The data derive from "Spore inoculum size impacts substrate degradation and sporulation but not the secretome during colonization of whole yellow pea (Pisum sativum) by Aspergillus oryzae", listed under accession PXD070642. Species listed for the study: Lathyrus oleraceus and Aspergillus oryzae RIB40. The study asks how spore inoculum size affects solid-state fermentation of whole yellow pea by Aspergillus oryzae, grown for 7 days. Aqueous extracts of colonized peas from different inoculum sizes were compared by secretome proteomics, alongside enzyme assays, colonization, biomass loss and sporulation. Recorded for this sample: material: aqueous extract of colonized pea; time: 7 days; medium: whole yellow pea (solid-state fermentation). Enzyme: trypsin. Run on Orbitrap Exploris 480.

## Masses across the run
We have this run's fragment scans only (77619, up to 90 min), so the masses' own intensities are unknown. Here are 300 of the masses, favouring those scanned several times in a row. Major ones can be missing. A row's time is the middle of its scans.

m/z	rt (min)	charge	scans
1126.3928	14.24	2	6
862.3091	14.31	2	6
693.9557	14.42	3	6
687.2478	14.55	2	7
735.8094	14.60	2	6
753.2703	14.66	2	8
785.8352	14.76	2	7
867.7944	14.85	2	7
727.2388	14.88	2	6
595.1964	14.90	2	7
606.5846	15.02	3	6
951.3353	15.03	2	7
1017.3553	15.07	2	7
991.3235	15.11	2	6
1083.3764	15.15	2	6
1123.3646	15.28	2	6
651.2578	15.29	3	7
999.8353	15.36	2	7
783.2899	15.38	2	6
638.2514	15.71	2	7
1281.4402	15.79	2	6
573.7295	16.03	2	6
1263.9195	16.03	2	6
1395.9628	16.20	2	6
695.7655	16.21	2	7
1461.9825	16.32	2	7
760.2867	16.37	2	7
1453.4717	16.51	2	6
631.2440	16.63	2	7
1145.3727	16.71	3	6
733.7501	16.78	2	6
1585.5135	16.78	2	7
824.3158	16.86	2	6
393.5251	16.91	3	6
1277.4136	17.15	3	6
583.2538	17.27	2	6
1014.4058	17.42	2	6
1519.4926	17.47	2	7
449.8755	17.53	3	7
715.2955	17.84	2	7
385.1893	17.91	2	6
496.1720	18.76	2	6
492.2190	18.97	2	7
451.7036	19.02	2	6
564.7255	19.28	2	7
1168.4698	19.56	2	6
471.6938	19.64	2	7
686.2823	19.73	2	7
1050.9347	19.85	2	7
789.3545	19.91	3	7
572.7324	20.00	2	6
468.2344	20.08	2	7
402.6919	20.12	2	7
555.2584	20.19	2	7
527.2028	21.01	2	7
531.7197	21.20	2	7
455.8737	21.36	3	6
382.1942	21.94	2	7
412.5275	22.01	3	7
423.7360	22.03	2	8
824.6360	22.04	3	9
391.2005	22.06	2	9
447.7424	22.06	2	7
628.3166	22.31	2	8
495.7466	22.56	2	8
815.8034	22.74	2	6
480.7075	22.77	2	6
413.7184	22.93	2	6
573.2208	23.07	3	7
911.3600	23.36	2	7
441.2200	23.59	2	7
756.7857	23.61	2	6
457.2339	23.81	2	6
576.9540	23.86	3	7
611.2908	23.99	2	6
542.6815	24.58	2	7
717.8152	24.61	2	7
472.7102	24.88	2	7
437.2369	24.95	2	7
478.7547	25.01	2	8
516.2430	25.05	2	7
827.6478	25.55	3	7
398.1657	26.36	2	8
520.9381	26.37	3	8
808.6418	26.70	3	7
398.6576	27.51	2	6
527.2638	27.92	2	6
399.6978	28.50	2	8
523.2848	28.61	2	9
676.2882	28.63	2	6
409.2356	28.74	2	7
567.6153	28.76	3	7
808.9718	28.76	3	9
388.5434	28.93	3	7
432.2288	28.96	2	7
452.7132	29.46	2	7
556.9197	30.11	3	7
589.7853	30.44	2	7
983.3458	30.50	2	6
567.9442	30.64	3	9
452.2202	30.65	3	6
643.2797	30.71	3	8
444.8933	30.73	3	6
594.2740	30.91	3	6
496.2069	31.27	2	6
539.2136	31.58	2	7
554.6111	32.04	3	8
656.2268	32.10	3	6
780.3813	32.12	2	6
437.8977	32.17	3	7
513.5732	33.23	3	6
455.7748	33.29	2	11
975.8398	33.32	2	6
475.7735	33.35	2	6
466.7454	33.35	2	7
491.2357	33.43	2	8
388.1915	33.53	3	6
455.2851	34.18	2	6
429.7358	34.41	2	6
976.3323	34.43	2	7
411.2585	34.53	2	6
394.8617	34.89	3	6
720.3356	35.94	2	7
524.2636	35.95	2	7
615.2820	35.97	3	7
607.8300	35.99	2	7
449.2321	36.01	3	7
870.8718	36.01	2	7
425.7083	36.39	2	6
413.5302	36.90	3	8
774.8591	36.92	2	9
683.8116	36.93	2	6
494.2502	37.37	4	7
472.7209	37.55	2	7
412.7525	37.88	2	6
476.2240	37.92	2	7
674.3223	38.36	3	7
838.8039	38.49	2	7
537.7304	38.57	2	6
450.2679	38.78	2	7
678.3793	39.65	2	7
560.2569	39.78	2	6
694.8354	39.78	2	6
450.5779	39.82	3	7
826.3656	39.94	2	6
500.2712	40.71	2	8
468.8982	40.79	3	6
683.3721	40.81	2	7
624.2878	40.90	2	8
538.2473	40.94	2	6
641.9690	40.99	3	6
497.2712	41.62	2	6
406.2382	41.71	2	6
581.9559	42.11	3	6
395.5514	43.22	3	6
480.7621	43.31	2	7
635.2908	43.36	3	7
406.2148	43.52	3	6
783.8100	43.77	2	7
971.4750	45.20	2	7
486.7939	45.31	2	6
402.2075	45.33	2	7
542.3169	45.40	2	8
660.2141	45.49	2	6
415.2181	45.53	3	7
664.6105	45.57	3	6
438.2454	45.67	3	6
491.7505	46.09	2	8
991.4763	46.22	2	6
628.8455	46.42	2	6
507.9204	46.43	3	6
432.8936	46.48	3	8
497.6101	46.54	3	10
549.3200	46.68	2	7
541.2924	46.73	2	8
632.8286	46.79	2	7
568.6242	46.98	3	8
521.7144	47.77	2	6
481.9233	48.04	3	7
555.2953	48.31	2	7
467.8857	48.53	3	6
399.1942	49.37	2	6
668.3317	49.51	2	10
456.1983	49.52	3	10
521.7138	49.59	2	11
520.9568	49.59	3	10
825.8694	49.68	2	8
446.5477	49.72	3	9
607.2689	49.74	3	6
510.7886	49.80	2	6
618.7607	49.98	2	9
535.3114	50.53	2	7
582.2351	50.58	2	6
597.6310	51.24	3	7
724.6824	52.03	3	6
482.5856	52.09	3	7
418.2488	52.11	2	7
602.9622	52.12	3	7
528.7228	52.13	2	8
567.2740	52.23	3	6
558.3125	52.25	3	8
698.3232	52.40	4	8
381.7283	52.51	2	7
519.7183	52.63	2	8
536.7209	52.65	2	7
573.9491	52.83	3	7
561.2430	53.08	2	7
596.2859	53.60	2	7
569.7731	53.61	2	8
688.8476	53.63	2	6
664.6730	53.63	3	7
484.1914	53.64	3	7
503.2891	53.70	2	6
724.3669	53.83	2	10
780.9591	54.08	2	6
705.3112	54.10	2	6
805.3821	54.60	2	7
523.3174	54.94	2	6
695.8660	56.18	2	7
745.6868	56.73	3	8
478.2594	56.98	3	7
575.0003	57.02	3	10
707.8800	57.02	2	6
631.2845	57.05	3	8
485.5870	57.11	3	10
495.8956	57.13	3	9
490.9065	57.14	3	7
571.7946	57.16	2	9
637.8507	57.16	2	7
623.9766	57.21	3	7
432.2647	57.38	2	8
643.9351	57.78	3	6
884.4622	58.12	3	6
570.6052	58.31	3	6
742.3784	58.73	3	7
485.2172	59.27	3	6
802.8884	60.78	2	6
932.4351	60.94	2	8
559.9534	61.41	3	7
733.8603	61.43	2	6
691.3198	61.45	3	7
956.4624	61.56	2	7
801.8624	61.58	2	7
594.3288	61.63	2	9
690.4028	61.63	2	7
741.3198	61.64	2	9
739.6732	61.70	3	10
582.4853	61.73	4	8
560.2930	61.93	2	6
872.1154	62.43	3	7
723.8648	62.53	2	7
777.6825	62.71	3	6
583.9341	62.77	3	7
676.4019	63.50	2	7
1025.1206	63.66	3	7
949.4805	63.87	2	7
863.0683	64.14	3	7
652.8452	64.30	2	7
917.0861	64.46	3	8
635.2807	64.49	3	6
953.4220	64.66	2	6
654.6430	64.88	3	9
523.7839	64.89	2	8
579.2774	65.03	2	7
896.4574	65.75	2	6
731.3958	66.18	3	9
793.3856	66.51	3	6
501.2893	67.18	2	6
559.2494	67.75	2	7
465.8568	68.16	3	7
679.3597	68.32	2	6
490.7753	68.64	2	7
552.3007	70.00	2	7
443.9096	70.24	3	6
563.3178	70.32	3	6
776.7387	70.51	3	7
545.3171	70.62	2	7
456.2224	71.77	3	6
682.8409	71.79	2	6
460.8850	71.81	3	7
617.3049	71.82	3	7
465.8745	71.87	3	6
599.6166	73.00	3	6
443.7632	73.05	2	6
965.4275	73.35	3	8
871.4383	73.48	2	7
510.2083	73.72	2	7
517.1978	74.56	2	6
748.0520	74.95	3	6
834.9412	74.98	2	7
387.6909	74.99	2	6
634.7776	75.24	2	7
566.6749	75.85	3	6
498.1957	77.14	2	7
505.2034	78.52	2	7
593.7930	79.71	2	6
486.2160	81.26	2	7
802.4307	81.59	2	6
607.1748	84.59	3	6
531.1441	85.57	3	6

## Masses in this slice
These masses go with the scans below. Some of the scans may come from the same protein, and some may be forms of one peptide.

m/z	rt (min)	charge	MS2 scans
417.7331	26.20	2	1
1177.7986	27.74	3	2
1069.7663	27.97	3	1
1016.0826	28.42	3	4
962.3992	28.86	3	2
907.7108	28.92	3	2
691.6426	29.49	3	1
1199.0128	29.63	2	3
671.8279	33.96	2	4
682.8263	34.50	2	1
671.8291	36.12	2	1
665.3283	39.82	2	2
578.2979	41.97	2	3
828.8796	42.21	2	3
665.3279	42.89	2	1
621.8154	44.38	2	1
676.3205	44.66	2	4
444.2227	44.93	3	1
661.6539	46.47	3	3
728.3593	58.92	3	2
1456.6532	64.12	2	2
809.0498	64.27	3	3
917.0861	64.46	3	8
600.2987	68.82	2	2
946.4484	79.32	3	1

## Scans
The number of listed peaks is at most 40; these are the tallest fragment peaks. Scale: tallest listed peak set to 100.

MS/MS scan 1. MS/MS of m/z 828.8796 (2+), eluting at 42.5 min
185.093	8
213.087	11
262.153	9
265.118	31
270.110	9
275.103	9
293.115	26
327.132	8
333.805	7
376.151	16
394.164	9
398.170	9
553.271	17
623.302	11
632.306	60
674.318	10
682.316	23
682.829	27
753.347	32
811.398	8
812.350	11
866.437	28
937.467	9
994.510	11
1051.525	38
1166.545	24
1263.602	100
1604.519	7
Top candidate: EYTPDGGALAEQYSR, probability 0.99
Protein: glucan 1,4-alpha-glucosidase (AO090003000321, Q2ULP9)
What each peak is:
185.093,internal PD-CO
213.087,internal PD
262.153,y2
265.118,a2
270.110,internal PDG
275.103,b2-H2O
293.115,b2
327.132,internal PDGG
376.151,b3-H2O
394.164,b3
398.170,internal PDGGA
553.271,y4
623.302,y12-H2O++
632.306,y12++
674.318,y13-NH3++
682.316,y5
682.829,y13++
753.347,y6
866.437,y7
937.467,y8
994.510,y9
1051.525,y10
1166.545,y11
1263.602,y12

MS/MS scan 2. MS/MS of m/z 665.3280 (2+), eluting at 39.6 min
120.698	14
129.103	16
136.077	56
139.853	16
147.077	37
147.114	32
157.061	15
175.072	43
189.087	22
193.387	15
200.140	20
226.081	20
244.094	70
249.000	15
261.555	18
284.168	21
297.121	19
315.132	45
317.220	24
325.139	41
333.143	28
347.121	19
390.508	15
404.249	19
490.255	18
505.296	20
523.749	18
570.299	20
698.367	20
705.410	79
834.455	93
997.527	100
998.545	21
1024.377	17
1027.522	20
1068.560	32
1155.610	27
Top candidate: SSSAYESLTSAVK, probability 0.99
Protein: glucan 1,4-alpha-glucosidase (AO090003000321, Q2ULP9)
What each peak is:
129.103,y1-H2O
136.077,imm. Y
147.077,a2
147.114,y1
157.061,b2-H2O
175.072,b2
189.087,internal TS
244.094,b3-H2O
315.132,b4-H2O
317.220,y3
333.143,b4
404.249,y4
490.255,y9-H2O++
505.296,y5
705.410,y7
834.455,y8
997.527,y9
1068.560,y10
1155.610,y11

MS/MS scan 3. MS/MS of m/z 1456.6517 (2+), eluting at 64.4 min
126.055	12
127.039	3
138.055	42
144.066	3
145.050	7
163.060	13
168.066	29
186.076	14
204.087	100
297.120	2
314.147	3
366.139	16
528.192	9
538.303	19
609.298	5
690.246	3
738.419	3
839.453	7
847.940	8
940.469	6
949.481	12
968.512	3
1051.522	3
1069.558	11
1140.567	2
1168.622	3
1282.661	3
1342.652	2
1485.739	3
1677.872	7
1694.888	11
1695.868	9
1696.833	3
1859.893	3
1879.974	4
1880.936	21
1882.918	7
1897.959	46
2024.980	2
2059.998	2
Top candidate: QGQVNVTETSLPFFK plus an N-glycan near 1216 Da; its composition is open, taking the precursor as the M+1 isotope peak, probability 0.90
Protein: glucan 1,4-alpha-glucosidase (AO090003000321, Q2ULP9)
What each peak is:
138.055,ox HexNAc fragment
144.066,ox HexNAc fragment
168.066,ox HexNAc-2H2O
186.076,ox HexNAc-H2O
204.087,ox HexNAc
297.120,b3-NH3
314.147,b3
366.139,ox HexHexNAc
528.192,ox Hex2HexNAc
538.303,y4
609.298,b6-NH3
738.419,y6
839.453,y7
847.940,Y0++
949.481,Y1++
968.512,y8
1069.558,y9
1140.567,b11-NH3
1168.622,y10
1282.661,y11
1694.888,Y0
1897.959,Y1

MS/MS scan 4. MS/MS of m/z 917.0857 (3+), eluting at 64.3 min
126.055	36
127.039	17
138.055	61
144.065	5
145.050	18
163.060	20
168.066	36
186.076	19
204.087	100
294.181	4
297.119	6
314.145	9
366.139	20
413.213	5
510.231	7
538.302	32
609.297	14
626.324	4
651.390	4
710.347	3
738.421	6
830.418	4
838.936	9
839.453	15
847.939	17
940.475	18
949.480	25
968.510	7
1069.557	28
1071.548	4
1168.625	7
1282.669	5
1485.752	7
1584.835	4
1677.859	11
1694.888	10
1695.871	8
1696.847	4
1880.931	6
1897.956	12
Top candidate: QGQVN[+1054.3700]VTETSLPFFK, probability 0.90
Protein: glucan 1,4-alpha-glucosidase (AO090003000321, Q2ULP9)
What each peak is:
138.055,ox HexNAc fragment
144.065,ox HexNAc fragment
168.066,ox HexNAc-2H2O
186.076,ox HexNAc-H2O
204.087,ox HexNAc
294.181,y2
297.119,b3-NH3
314.145,b3
366.139,ox HexHexNAc
413.213,b4
510.231,b5-NH3
538.302,y4
609.297,b6-NH3
626.324,b6
651.390,y5
710.347,b7-NH3
738.421,y6
847.939,Y0++
949.480,Y1++
968.510,y8
1069.557,y9
1168.625,y10
1282.669,y11
1694.888,Y0
1897.956,Y1

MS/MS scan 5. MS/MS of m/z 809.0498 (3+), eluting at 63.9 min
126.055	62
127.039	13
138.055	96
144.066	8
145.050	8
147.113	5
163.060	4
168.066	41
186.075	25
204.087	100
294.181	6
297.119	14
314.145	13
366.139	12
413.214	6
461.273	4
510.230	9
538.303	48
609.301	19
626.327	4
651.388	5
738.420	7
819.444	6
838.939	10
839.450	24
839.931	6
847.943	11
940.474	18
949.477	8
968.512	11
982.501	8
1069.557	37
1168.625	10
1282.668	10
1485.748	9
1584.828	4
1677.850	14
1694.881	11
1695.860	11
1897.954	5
Top candidate: QGQVN[+730.2644]VTETSLPFFK, probability 0.90
Protein: glucan 1,4-alpha-glucosidase (AO090003000321, Q2ULP9)
What each peak is:
138.055,ox HexNAc fragment
144.066,ox HexNAc fragment
147.113,y1
168.066,ox HexNAc-2H2O
186.075,ox HexNAc-H2O
204.087,ox HexNAc
294.181,y2
297.119,b3-NH3
314.145,b3
366.139,ox HexHexNAc
413.214,b4
510.230,b5-NH3
538.303,y4
609.301,b6-NH3
626.327,b6
651.388,y5
738.420,y6
847.943,Y0++
949.477,Y1++
968.512,y8
1069.557,y9
1168.625,y10
1282.668,y11
1694.881,Y0
1897.954,Y1

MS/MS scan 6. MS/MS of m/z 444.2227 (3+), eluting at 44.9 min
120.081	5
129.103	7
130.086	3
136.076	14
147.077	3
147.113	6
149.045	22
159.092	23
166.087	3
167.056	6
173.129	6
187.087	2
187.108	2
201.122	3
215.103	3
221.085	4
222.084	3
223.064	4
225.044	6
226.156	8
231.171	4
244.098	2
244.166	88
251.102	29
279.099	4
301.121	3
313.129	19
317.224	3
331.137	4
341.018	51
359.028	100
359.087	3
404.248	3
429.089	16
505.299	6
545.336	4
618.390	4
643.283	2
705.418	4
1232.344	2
Top candidate: SSSAYESLTSAVK selected as M+1, probability 0.90
Protein: glucan 1,4-alpha-glucosidase (AO090003000321, Q2ULP9)
What each peak is:
129.103,y1-H2O
130.086,y1-NH3
136.076,imm. Y
147.077,a2
147.113,y1
317.224,y3
404.248,y4
505.299,y5
618.390,y6
705.418,y7

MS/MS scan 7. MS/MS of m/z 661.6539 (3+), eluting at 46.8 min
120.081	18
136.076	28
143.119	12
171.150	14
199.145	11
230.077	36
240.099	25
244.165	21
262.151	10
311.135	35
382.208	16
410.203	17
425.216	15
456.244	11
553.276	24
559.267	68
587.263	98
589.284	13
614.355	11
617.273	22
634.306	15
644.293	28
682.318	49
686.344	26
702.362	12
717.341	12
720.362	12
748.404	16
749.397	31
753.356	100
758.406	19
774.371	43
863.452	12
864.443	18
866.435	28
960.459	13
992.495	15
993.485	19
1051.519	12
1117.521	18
Compared with scan 1, the neutral mass is about 326.20 Da heavier. The peaks in common include scan 1's y2, y4, y5, y6, y7 and y10. Moved by the same mass: that scan's b3 to 720.362 (b6 here).
Top candidate: VVQEYTPDGGALAEQYSR, probability 0.99
Protein: glucan 1,4-alpha-glucosidase (AO090003000321, Q2ULP9)
What each peak is:
136.076,imm. Y
171.150,a2
199.145,b2
230.077,internal DGG
262.151,y2
425.216,y3
456.244,b4
553.276,y4
682.318,y5
720.362,b6
753.356,y6
866.435,y7
1051.519,y10
1117.521,b11

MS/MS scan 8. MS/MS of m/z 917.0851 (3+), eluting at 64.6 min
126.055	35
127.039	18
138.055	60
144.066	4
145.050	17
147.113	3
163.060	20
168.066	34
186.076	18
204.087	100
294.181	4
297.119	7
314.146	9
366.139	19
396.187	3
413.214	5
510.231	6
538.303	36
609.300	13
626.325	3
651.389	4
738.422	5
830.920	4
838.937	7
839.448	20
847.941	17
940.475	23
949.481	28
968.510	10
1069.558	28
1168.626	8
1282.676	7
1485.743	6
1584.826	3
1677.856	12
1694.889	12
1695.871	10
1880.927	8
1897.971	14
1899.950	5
Top candidate: QGQVN[+1054.3700]VTETSLPFFK, probability 0.90
Protein: glucan 1,4-alpha-glucosidase (AO090003000321, Q2ULP9)
What each peak is:
138.055,ox HexNAc fragment
144.066,ox HexNAc fragment
147.113,y1
168.066,ox HexNAc-2H2O
186.076,ox HexNAc-H2O
204.087,ox HexNAc
294.181,y2
297.119,b3-NH3
314.146,b3
366.139,ox HexHexNAc
396.187,b4-NH3
413.214,b4
510.231,b5-NH3
538.303,y4
609.300,b6-NH3
626.325,b6
651.389,y5
738.422,y6
847.941,Y0++
949.481,Y1++
968.510,y8
1069.558,y9
1168.626,y10
1282.676,y11
1694.889,Y0
1897.971,Y1

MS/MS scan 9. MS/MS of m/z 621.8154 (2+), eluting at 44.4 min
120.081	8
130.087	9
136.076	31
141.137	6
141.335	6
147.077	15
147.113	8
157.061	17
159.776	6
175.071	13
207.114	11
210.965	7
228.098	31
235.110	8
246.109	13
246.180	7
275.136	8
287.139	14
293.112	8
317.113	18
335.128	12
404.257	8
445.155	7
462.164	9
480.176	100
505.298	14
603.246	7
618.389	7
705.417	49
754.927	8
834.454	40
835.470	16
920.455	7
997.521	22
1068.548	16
Relative to scan 2, this peptide measures about 87.03 Da lighter. Recurring here: scan 2's b2, y1, y4, y5, y7, y8, y9 and y10.
Top candidate: SSAYESLTSAVK, probability 0.99
Protein: glucan 1,4-alpha-glucosidase (AO090003000321, Q2ULP9)
What each peak is:
130.087,y1-NH3
136.076,imm. Y
147.077,a2
147.113,y1
157.061,b2-H2O
175.071,b2
207.114,internal AY-CO
228.098,b3-H2O
235.110,internal AY
246.109,b3
246.180,y2
293.112,internal YE
404.257,y4
505.298,y5
618.389,y6
705.417,y7
834.454,y8
997.521,y9
1068.548,y10

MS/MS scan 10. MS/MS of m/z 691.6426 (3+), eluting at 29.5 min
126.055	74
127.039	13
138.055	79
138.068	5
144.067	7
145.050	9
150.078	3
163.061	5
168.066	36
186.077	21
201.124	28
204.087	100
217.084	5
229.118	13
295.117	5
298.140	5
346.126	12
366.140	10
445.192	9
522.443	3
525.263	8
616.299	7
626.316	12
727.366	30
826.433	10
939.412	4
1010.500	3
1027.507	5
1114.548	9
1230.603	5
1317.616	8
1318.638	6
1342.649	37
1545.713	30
Top candidate: DLSSN[+730.2644]VTTGSYAK, probability 0.90
Protein: glucan 1,4-alpha-glucosidase (AO090003000321, Q2ULP9)
What each peak is:
138.055,ox HexNAc fragment
144.067,ox HexNAc fragment
168.066,ox HexNAc-2H2O
186.077,ox HexNAc-H2O
201.124,a2
204.087,ox HexNAc
229.118,b2
298.140,b3-H2O
366.140,ox HexHexNAc
525.263,y5
616.299,b6
626.316,y6
727.366,y7
826.433,y8
1027.507,y10
1114.548,y11
1342.649,Y0
1545.713,Y1

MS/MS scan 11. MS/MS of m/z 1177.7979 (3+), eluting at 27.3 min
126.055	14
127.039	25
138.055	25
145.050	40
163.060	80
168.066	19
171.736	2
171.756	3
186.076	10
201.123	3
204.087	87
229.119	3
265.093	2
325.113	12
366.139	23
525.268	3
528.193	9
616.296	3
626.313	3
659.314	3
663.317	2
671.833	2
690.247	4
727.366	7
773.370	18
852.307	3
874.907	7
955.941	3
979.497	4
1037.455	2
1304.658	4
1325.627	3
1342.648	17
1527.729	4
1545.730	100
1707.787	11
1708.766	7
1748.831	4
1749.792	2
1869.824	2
Top candidate: DLSSN[+2188.7398]VTTGSYAK, probability 0.90
Protein: glucan 1,4-alpha-glucosidase (AO090003000321, Q2ULP9)
What each peak is:
138.055,ox HexNAc fragment
168.066,ox HexNAc-2H2O
186.076,ox HexNAc-H2O
201.123,a2
204.087,ox HexNAc
229.119,b2
366.139,ox HexHexNAc
525.268,y5
528.193,ox Hex2HexNAc
616.296,b6
626.313,y6
671.833,Y0++
727.366,y7
773.370,Y1++
874.907,Y2++
955.941,Y3++
1342.648,Y0
1545.730,Y1

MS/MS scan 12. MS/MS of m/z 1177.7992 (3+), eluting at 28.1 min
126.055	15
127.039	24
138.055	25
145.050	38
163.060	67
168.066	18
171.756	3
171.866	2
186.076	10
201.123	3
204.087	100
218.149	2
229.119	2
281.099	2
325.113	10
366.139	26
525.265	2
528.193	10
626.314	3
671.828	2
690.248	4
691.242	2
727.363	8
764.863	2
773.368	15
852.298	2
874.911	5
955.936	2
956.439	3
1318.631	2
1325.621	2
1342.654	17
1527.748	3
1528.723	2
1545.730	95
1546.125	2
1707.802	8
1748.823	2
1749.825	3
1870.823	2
Top candidate: DLSSN[+2188.7398]VTTGSYAK, probability 0.90
Protein: glucan 1,4-alpha-glucosidase (AO090003000321, Q2ULP9)
What each peak is:
138.055,ox HexNAc fragment
168.066,ox HexNAc-2H2O
186.076,ox HexNAc-H2O
201.123,a2
204.087,ox HexNAc
218.149,y2
229.119,b2
366.139,ox HexHexNAc
525.265,y5
528.193,ox Hex2HexNAc
626.314,y6
671.828,Y0++
727.363,y7
773.368,Y1++
874.911,Y2++
955.936,Y3++
956.439,Y3++ isotope
1342.654,Y0
1545.730,Y1
1748.823,Y2
1749.825,Y2 isotope

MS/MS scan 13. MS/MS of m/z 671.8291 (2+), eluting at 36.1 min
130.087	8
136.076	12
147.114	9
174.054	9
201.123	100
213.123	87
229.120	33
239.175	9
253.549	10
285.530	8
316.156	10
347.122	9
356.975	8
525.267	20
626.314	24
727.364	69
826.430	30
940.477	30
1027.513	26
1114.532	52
Top candidate: DLSSNVTTGSYAK, probability 0.99
Protein: glucan 1,4-alpha-glucosidase (AO090003000321, Q2ULP9)
What each peak is:
130.087,y1-NH3
136.076,imm. Y
147.114,y1
201.123,a2
229.120,b2
316.156,b3
525.267,y5
626.314,y6
727.364,y7
826.430,y8
940.477,y9
1027.513,y10
1114.532,y11

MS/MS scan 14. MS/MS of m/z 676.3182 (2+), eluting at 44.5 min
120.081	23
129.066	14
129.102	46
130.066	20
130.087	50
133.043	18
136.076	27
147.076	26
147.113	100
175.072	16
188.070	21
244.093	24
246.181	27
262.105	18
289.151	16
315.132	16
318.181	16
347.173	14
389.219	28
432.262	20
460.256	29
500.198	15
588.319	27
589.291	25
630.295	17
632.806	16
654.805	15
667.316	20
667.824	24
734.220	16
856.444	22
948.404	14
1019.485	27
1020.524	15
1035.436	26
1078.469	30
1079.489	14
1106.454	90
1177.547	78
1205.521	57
Compared with scan 2, the neutral mass is about 21.98 Da heavier. Shared peaks include scan 2's b2 and y1. Shifted by that mass: that scan's y8 to 856.444, y9 to 1019.485.
Top candidate: SSSAYESLTSAVK with a sodium ion in place of a proton (+21.982 Da); the site is not settled, probability 0.90
Protein: glucan 1,4-alpha-glucosidase (AO090003000321, Q2ULP9)
What each peak is:
129.102,y1-H2O
130.087,y1-NH3
136.076,imm. Y
147.076,a2
147.113,y1
175.072,b2
244.093,b3-H2O
246.181,y2
262.105,b3
315.132,b4-H2O
589.291,y11++
632.806,y12++
667.316,precursor-H2O++
667.824,precursor-H2O++ isotope
856.444,y8
948.404,b9
1019.485,y9
1035.436,b10
1078.469,a11
1106.454,b11
1205.521,b12

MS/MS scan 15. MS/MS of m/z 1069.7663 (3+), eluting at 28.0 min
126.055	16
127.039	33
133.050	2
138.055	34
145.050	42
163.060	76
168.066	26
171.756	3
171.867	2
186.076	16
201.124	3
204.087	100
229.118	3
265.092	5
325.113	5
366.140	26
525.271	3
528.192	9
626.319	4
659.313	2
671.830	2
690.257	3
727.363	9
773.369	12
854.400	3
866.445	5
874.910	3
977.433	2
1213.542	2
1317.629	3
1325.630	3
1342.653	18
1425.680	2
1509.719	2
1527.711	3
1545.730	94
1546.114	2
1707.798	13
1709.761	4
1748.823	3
Top candidate: DLSSN[+1864.6342]VTTGSYAK, probability 0.90
Protein: glucan 1,4-alpha-glucosidase (AO090003000321, Q2ULP9)
What each peak is:
138.055,ox HexNAc fragment
168.066,ox HexNAc-2H2O
186.076,ox HexNAc-H2O
201.124,a2
204.087,ox HexNAc
229.118,b2
366.140,ox HexHexNAc
525.271,y5
528.192,ox Hex2HexNAc
626.319,y6
671.830,Y0++
727.363,y7
773.369,Y1++
874.910,Y2++
1342.653,Y0
1545.730,Y1
1748.823,Y2

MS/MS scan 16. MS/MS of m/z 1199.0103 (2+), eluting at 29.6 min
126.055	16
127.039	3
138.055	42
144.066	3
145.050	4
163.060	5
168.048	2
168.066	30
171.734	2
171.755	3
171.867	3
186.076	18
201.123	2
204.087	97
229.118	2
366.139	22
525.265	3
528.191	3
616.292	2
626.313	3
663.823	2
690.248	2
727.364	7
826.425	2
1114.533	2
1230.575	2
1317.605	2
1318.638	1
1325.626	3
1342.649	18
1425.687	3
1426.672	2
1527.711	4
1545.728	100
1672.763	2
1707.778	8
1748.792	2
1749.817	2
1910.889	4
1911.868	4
Top candidate: DLSSN[+1054.3700]VTTGSYAK, probability 0.90
Protein: glucan 1,4-alpha-glucosidase (AO090003000321, Q2ULP9)
What each peak is:
138.055,ox HexNAc fragment
144.066,ox HexNAc fragment
168.066,ox HexNAc-2H2O
186.076,ox HexNAc-H2O
201.123,a2
204.087,ox HexNAc
229.118,b2
366.139,ox HexHexNAc
525.265,y5
528.191,ox Hex2HexNAc
616.292,b6
626.313,y6
727.364,y7
826.425,y8
1114.533,y11
1342.649,Y0
1545.728,Y1
1748.792,Y2

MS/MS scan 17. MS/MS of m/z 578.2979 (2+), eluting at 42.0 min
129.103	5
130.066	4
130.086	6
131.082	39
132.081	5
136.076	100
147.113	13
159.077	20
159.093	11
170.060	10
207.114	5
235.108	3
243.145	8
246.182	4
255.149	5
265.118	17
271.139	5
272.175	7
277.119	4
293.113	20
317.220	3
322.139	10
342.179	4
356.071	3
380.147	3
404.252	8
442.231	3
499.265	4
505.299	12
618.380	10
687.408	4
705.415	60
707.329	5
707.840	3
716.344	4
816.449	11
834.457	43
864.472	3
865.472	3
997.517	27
Compared with scan 9, this peptide measures about 87.03 Da lighter. Shared peaks include that scan's y1, y2, y4, y5, y6, y7, y8 and y9. Shifted by that mass: that scan's b3 to 159.077 (b2 here).
Top candidate: SAYESLTSAVK, probability 0.99
Protein: glucan 1,4-alpha-glucosidase (AO090003000321, Q2ULP9)
What each peak is:
129.103,y1-H2O
130.086,y1-NH3
131.082,a2
136.076,imm. Y
147.113,y1
159.077,b2
207.114,internal AY-CO
235.108,internal AY
246.182,y2
265.118,internal YE-CO
293.113,internal YE
317.220,y3
322.139,b3
380.147,internal YES
404.252,y4
499.265,y9++
505.299,y5
618.380,y6
687.408,y7-H2O
705.415,y7
816.449,y8-H2O
834.457,y8
997.517,y9

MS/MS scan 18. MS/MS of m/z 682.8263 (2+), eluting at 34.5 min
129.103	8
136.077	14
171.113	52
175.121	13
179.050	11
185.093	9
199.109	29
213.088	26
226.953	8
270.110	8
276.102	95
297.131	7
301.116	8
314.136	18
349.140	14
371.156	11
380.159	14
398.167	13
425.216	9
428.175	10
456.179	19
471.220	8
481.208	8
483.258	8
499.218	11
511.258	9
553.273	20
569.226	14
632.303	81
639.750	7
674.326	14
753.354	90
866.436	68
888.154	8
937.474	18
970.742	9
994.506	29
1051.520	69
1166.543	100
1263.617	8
Against scan 1, this peptide measures about 292.11 Da lighter. The peaks in common include scan 1's y6, y7, y8, y9, y10, y11, y12 and y12++.
Top candidate: TPDGGALAEQYSR, probability 0.99
Protein: glucan 1,4-alpha-glucosidase (AO090003000321, Q2ULP9)
What each peak is:
136.077,imm. Y
171.113,a2
175.121,y1
185.093,internal PD-CO
199.109,b2
213.088,internal PD
270.110,internal PDG
301.116,internal DGGA
314.136,b3
371.156,b4
398.167,internal PDGGA
425.216,y3
428.175,b5
471.220,a6
481.208,b6-H2O
499.218,b6
553.273,y4
632.303,y12++
753.354,y6
866.436,y7
937.474,y8
994.506,y9
1051.520,y10
1166.543,y11
1263.617,y12

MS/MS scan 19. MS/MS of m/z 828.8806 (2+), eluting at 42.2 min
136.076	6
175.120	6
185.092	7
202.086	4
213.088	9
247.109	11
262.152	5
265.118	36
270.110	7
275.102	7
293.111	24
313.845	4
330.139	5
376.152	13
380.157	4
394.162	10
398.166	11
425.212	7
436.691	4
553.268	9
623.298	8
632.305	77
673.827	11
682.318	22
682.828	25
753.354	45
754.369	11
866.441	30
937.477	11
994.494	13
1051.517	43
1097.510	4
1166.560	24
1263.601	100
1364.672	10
The same precursor as scan 1 and at about the same time. Shared peaks include scan 1's y6, y7, y8, y9, y10, y12, y12++ and y13++.
Top candidate: EYTPDGGALAEQYSR, probability 0.99
Protein: glucan 1,4-alpha-glucosidase (AO090003000321, Q2ULP9)
What each peak is:
136.076,imm. Y
175.120,y1
185.092,internal PD-CO
213.088,internal PD
262.152,y2
265.118,a2
270.110,internal PDG
275.102,b2-H2O
293.111,b2
376.152,b3-H2O
394.162,b3
398.166,internal PDGGA
425.212,y3
623.298,y12-H2O++
632.305,y12++
673.827,y13-H2O++
682.318,y5
682.828,y13++
753.354,y6
866.441,y7
937.477,y8
994.494,y9
1051.517,y10
1263.601,y12

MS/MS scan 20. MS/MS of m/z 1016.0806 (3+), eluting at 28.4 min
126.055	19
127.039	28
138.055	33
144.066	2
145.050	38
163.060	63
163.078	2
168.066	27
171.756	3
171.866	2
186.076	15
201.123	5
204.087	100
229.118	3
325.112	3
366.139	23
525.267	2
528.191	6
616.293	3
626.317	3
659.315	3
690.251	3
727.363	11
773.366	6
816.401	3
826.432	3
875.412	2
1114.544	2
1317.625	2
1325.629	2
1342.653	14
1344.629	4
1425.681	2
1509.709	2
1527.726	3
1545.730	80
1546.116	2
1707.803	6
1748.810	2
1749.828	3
Top candidate: DLSSN[+1702.5813]VTTGSYAK selected as M+1, probability 0.90
Protein: glucan 1,4-alpha-glucosidase (AO090003000321, Q2ULP9)
What each peak is:
138.055,ox HexNAc fragment
144.066,ox HexNAc fragment
168.066,ox HexNAc-2H2O
186.076,ox HexNAc-H2O
201.123,a2
204.087,ox HexNAc
229.118,b2
366.139,ox HexHexNAc
525.267,y5
528.191,ox Hex2HexNAc
616.293,b6
626.317,y6
727.363,y7
773.366,Y1++
826.432,y8
875.412,b9
1114.544,y11
1342.653,Y0
1545.730,Y1
1748.810,Y2
1749.828,Y2 isotope

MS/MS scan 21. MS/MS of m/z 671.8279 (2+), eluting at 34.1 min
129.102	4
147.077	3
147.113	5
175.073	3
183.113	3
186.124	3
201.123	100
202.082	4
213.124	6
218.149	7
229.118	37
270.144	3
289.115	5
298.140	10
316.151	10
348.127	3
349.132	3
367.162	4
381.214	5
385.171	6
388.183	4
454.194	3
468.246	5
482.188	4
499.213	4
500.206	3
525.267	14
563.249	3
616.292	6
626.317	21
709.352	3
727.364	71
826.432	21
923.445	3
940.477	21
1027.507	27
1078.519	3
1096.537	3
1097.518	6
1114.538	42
The same precursor as scan 13, but 2 min earlier. The peaks in common include scan 13's y1, y5, y6, y7, y8, y9, y10 and y11.
Top candidate: DLSSNVTTGSYAK, probability 0.99
Protein: glucan 1,4-alpha-glucosidase (AO090003000321, Q2ULP9)
What each peak is:
129.102,y1-H2O
147.077,internal SS-CO
147.113,y1
175.073,internal SS
201.123,a2
202.082,internal SN
218.149,y2
229.118,b2
289.115,internal SSN
298.140,b3-H2O
316.151,b3
381.214,y3
385.171,b4-H2O
388.183,internal SSNV
468.246,y4
499.213,b5-H2O
525.267,y5
616.292,b6
626.317,y6
709.352,y7-H2O
727.364,y7
826.432,y8
923.445,y9-NH3
940.477,y9
1027.507,y10
1096.537,y11-H2O
1097.518,y11-NH3
1114.538,y11

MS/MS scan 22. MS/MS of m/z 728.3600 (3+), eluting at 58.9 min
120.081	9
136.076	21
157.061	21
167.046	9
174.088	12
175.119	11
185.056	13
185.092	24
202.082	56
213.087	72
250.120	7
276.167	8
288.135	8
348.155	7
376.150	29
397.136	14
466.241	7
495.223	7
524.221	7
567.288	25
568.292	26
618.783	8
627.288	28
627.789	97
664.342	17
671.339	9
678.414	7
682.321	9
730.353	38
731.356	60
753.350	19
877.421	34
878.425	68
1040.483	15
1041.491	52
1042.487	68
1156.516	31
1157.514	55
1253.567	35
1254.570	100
Compared with scan 19, this peptide measures about 526.31 Da heavier. Shared peaks include that scan's y1, y5 and y6.
Top candidate: ISVVQEYTPDGGALAEQYSR, probability 0.55
Protein: glucan 1,4-alpha-glucosidase (AO090003000321, Q2ULP9), if the peptide is right
What each peak is:
136.076,imm. Y
175.119,y1
682.321,y5
753.350,y6

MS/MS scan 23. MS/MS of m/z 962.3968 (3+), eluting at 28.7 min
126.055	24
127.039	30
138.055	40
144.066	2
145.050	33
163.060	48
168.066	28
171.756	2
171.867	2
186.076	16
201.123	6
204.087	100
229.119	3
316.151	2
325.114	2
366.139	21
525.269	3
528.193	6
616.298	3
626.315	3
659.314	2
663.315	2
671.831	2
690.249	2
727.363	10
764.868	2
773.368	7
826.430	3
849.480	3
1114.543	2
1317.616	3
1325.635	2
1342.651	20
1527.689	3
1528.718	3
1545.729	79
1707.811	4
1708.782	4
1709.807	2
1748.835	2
Top candidate: DLSSN[+1540.5285]VTTGSYAK selected as M+2, probability 0.90
Protein: glucan 1,4-alpha-glucosidase (AO090003000321, Q2ULP9)
What each peak is:
138.055,ox HexNAc fragment
144.066,ox HexNAc fragment
168.066,ox HexNAc-2H2O
186.076,ox HexNAc-H2O
201.123,a2
204.087,ox HexNAc
229.119,b2
316.151,b3
366.139,ox HexHexNAc
525.269,y5
528.193,ox Hex2HexNAc
616.298,b6
626.315,y6
671.831,Y0++
727.363,y7
773.368,Y1++
826.430,y8
1114.543,y11
1342.651,Y0
1545.729,Y1
1748.835,Y2

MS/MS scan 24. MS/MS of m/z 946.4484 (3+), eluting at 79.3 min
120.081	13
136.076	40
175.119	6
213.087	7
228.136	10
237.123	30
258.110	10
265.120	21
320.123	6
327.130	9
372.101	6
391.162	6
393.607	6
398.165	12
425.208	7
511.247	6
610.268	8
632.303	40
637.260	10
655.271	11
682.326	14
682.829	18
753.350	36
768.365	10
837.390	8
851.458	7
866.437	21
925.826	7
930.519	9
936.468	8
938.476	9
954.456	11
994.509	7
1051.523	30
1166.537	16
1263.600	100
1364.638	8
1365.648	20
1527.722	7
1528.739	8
Against scan 7, the neutral mass is about 854.38 Da heavier. The peaks in common include scan 7's y3, y5, y6, y7 and y10.
Top candidate: TYADGFISVVQEYTPDGGALAEQYSR, probability 0.99
Protein: glucan 1,4-alpha-glucosidase (AO090003000321, Q2ULP9)
What each peak is:
120.081,imm. F
136.076,imm. Y
175.119,y1
213.087,internal PD
228.136,internal VQ
237.123,a2
258.110,internal QE
265.120,b2
320.123,internal DGF
327.130,internal PDGG
391.162,internal ADGF
398.165,internal PDGGA
425.208,y3
632.303,y12++
637.260,b6-H2O
655.271,b6
682.326,y5
682.829,y13++
753.350,y6
768.365,b7
837.390,b8-H2O
866.437,y7
954.456,b9
994.509,y9
1051.523,y10
1166.537,y11
1263.600,y12
1364.638,y13
1527.722,y14

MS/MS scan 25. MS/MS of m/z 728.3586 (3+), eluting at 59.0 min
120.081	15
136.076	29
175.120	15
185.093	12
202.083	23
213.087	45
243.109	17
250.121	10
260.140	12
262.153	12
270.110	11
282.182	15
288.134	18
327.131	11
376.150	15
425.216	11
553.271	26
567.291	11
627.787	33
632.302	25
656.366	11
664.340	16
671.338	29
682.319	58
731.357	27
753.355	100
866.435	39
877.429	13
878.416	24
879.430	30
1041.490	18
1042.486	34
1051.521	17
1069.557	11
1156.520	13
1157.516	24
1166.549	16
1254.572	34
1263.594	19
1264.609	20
Compared with scan 7, this peptide measures about 200.11 Da heavier. The peaks in common include that scan's y2, y3, y4, y5, y6, y7 and y10. Shifted by that mass: that scan's b4 to 656.366 (b6 here).
Top candidate: ISVVQEYTPDGGALAEQYSR, probability 0.99
Protein: glucan 1,4-alpha-glucosidase (AO090003000321, Q2ULP9)
What each peak is:
136.076,imm. Y
175.120,y1
185.093,internal PD-CO
213.087,internal PD
262.153,y2
270.110,internal PDG
282.182,b3-H2O
327.131,internal PDGG
425.216,y3
553.271,y4
632.302,y12++
656.366,b6
682.319,y5
753.355,y6
866.435,y7
1051.521,y10
1166.549,y11
1263.594,y12

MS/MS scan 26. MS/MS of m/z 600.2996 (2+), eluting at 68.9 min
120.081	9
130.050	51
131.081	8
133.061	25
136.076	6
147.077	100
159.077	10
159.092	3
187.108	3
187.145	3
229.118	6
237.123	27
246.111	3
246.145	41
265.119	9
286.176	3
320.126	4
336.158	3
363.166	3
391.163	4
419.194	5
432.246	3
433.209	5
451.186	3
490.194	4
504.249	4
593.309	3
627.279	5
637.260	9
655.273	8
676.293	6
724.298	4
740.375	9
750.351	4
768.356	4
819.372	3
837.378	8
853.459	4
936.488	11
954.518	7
Relative to scan 24, this peptide measures about 1637.74 Da lighter. The peaks in common include scan 24's b2, b6 and b7.
Top candidate: TYADGFISVVQ, probability 0.99
Protein: glucan 1,4-alpha-glucosidase (AO090003000321, Q2ULP9)
What each peak is:
120.081,imm. F
130.050,y1-NH3
136.076,imm. Y
147.077,y1
187.108,internal SV
229.118,y2-NH3
237.123,a2
246.145,y2
265.119,b2
286.176,internal SVV
320.126,internal DGF
336.158,b3
391.163,internal ADGF
432.246,y4
433.209,internal DGFI
451.186,b4
490.194,b5-H2O
627.279,a6
637.260,b6-H2O
655.273,b6
750.351,b7-H2O
768.356,b7
837.378,b8-H2O

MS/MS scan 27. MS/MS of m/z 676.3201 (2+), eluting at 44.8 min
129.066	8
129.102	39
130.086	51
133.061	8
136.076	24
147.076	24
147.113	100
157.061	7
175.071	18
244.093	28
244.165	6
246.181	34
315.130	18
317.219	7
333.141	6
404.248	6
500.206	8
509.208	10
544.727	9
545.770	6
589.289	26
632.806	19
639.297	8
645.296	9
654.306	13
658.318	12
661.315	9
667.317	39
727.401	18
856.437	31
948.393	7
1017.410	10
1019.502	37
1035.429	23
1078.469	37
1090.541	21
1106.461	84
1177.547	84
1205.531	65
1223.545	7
Same precursor as scan 14 and at about the same time. Shared peaks include that scan's b11, b12, y1, y2, y8, y9, y11++ and y12++.
Top candidate: SSSAYESLTSAVK, carrying a sodium ion in place of a proton (+21.982 Da) at an undetermined site, probability 0.90
Protein: glucan 1,4-alpha-glucosidase (AO090003000321, Q2ULP9)
What each peak is:
129.102,y1-H2O
130.086,y1-NH3
136.076,imm. Y
147.076,a2
147.113,y1
157.061,b2-H2O
175.071,b2
244.093,b3-H2O
246.181,y2
315.130,b4-H2O
317.219,y3
333.141,b4
404.248,y4
545.770,y10++
589.289,y11++
632.806,y12++
667.317,precursor-H2O++
856.437,y8
948.393,b9
1017.410,b10-H2O
1019.502,y9
1035.429,b10
1078.469,a11
1090.541,y10
1106.461,b11
1205.531,b12

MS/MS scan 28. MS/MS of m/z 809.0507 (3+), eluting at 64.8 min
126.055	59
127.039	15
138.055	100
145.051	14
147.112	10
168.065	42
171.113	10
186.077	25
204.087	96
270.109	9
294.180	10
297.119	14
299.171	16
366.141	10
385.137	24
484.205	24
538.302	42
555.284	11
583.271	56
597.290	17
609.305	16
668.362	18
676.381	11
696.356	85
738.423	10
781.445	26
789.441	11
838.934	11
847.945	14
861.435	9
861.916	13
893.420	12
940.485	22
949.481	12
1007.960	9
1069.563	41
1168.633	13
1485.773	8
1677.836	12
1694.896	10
Top candidate: QGQVN[+730.2644]VTETSLPFFK, probability 0.90
Protein: glucan 1,4-alpha-glucosidase (AO090003000321, Q2ULP9)
What each peak is:
138.055,ox HexNAc fragment
147.112,y1
168.065,ox HexNAc-2H2O
186.077,ox HexNAc-H2O
204.087,ox HexNAc
294.180,y2
297.119,b3-NH3
366.141,ox HexHexNAc
538.302,y4
609.305,b6-NH3
738.423,y6
847.945,Y0++
949.481,Y1++
1069.563,y9
1168.633,y10
1694.896,Y0

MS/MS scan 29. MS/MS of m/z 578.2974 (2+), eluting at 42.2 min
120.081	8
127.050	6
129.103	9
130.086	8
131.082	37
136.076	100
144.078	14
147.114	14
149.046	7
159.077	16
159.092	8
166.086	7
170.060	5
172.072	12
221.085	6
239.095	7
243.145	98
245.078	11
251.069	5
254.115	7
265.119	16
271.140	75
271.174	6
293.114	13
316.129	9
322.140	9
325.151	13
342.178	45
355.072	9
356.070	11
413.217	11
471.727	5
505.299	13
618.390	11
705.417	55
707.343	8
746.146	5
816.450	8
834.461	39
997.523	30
The same precursor as scan 17 and at about the same time. The peaks in common include that scan's b2, b3, y1, y5, y6, y7, y8 and y9.
Top candidate: SAYESLTSAVK, probability 0.99
Protein: glucan 1,4-alpha-glucosidase (AO090003000321, Q2ULP9)
What each peak is:
129.103,y1-H2O
130.086,y1-NH3
131.082,a2
136.076,imm. Y
147.114,y1
159.077,b2
265.119,internal YE-CO
293.114,internal YE
322.140,b3
505.299,y5
618.390,y6
705.417,y7
816.450,y8-H2O
834.461,y8
997.523,y9

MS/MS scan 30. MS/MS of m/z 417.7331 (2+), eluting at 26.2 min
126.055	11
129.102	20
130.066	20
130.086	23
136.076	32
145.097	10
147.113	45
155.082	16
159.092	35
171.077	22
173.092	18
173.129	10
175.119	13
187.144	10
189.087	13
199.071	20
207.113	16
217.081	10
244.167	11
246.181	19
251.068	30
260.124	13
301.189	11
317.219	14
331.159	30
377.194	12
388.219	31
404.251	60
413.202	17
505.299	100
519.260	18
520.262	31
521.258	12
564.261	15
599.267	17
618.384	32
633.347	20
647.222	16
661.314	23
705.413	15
Compared with scan 29, this peptide measures about 321.13 Da lighter. Shared peaks include that scan's y1, y5, y6 and y7.
Top candidate: ESLTSAVK, probability 0.99
Protein: glucan 1,4-alpha-glucosidase (AO090003000321, Q2ULP9)
What each peak is:
129.102,y1-H2O
130.086,y1-NH3
147.113,y1
189.087,a2
199.071,b2-H2O
217.081,b2
246.181,y2
260.124,internal TSA
317.219,y3
404.251,y4
413.202,b4-H2O
505.299,y5
618.384,y6
705.413,y7

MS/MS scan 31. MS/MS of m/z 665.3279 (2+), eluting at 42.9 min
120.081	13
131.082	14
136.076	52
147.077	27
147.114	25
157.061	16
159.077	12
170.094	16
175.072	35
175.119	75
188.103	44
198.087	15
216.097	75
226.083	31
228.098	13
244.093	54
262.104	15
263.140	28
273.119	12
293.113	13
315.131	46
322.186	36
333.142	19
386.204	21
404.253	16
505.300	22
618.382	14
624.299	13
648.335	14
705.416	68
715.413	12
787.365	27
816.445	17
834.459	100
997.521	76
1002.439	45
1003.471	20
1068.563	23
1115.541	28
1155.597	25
The same precursor as scan 2, but 3 min later. The peaks in common include that scan's y1, y4, y5, y7, y8, y9, y10 and y11.
Top candidate: SSSAYESLTSAVK, probability 0.99
Protein: glucan 1,4-alpha-glucosidase (AO090003000321, Q2ULP9)
What each peak is:
131.082,internal SA-CO
136.076,imm. Y
147.077,a2
147.114,y1
157.061,b2-H2O
159.077,internal SA
175.072,b2
244.093,b3-H2O
262.104,b3
293.113,internal YE
315.131,b4-H2O
333.142,b4
404.253,y4
505.300,y5
618.382,y6
705.416,y7
816.445,y8-H2O
834.459,y8
997.521,y9
1068.563,y10
1155.597,y11

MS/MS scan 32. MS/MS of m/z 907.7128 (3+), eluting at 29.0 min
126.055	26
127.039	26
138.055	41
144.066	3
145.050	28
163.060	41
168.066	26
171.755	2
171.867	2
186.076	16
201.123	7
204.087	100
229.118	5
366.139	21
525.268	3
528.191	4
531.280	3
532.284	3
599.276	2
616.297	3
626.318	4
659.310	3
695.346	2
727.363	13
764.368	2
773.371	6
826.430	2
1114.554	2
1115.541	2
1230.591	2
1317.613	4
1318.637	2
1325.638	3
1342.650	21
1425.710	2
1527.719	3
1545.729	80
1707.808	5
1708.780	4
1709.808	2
Top candidate: DLSSN[+1378.4757]VTTGSYAK, probability 0.90
Protein: glucan 1,4-alpha-glucosidase (AO090003000321, Q2ULP9)
What each peak is:
138.055,ox HexNAc fragment
144.066,ox HexNAc fragment
168.066,ox HexNAc-2H2O
186.076,ox HexNAc-H2O
201.123,a2
204.087,ox HexNAc
229.118,b2
366.139,ox HexHexNAc
525.268,y5
528.191,ox Hex2HexNAc
599.276,b6-NH3
616.297,b6
626.318,y6
727.363,y7
773.371,Y1++
826.430,y8
1114.554,y11
1342.650,Y0
1545.729,Y1

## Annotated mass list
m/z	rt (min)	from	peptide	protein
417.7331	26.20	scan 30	ESLTSAVK	glucan 1,4-alpha-glucosidase (Q2ULP9)
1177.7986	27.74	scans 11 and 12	DLSSN[+2188.7398]VTTGSYAK	glucan 1,4-alpha-glucosidase (Q2ULP9)
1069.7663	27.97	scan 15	DLSSN[+1864.6342]VTTGSYAK	glucan 1,4-alpha-glucosidase (Q2ULP9)
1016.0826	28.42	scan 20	DLSSN[+1702.5813]VTTGSYAK selected as M+1	glucan 1,4-alpha-glucosidase (Q2ULP9)
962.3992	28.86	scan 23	DLSSN[+1540.5285]VTTGSYAK selected as M+2	glucan 1,4-alpha-glucosidase (Q2ULP9)
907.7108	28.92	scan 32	DLSSN[+1378.4757]VTTGSYAK	glucan 1,4-alpha-glucosidase (Q2ULP9)
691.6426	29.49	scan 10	DLSSN[+730.2644]VTTGSYAK	glucan 1,4-alpha-glucosidase (Q2ULP9)
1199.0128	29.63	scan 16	DLSSN[+1054.3700]VTTGSYAK	glucan 1,4-alpha-glucosidase (Q2ULP9)
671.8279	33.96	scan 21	DLSSNVTTGSYAK	glucan 1,4-alpha-glucosidase (Q2ULP9)
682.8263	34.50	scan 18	TPDGGALAEQYSR	glucan 1,4-alpha-glucosidase (Q2ULP9)
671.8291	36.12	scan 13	DLSSNVTTGSYAK	glucan 1,4-alpha-glucosidase (Q2ULP9)
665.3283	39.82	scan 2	SSSAYESLTSAVK	glucan 1,4-alpha-glucosidase (Q2ULP9)
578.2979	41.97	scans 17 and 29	SAYESLTSAVK	glucan 1,4-alpha-glucosidase (Q2ULP9)
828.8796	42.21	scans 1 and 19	EYTPDGGALAEQYSR	glucan 1,4-alpha-glucosidase (Q2ULP9)
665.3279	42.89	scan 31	SSSAYESLTSAVK	glucan 1,4-alpha-glucosidase (Q2ULP9)
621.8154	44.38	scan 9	SSAYESLTSAVK	glucan 1,4-alpha-glucosidase (Q2ULP9)
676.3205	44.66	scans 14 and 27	SSSAYESLTSAVK with a sodium ion in place of a proton (+21.982 Da); the site is not settled	glucan 1,4-alpha-glucosidase (Q2ULP9)
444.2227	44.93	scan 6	SSSAYESLTSAVK selected as M+1	glucan 1,4-alpha-glucosidase (Q2ULP9)
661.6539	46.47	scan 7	VVQEYTPDGGALAEQYSR	glucan 1,4-alpha-glucosidase (Q2ULP9)
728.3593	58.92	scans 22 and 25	ISVVQEYTPDGGALAEQYSR	glucan 1,4-alpha-glucosidase (Q2ULP9)
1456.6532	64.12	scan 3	QGQVNVTETSLPFFK, glycosylated (about 1216 Da of glycan, composition uncertain), taking the precursor as the M+1 isotope peak	glucan 1,4-alpha-glucosidase (Q2ULP9)
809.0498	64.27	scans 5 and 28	QGQVN[+730.2644]VTETSLPFFK	glucan 1,4-alpha-glucosidase (Q2ULP9)
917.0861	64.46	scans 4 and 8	QGQVN[+1054.3700]VTETSLPFFK	glucan 1,4-alpha-glucosidase (Q2ULP9)
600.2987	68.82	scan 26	TYADGFISVVQ	glucan 1,4-alpha-glucosidase (Q2ULP9)
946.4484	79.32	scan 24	TYADGFISVVQEYTPDGGALAEQYSR	glucan 1,4-alpha-glucosidase (Q2ULP9)

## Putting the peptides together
- Scans 1, 2, 3, 4, 5, 6, 7, 8, 9, 10, 11, 12, 13, 14, 15, 16, 17, 18, 19, 20, 21, 23, 24, 25, 26, 27, 28, 29, 30, 31 and 32: 12 peptides of glucan 1,4-alpha-glucosidase (AO090003000321, Q2ULP9). These scans cover residues 365-431 of its 493 residues. Scan 22 may belong here too.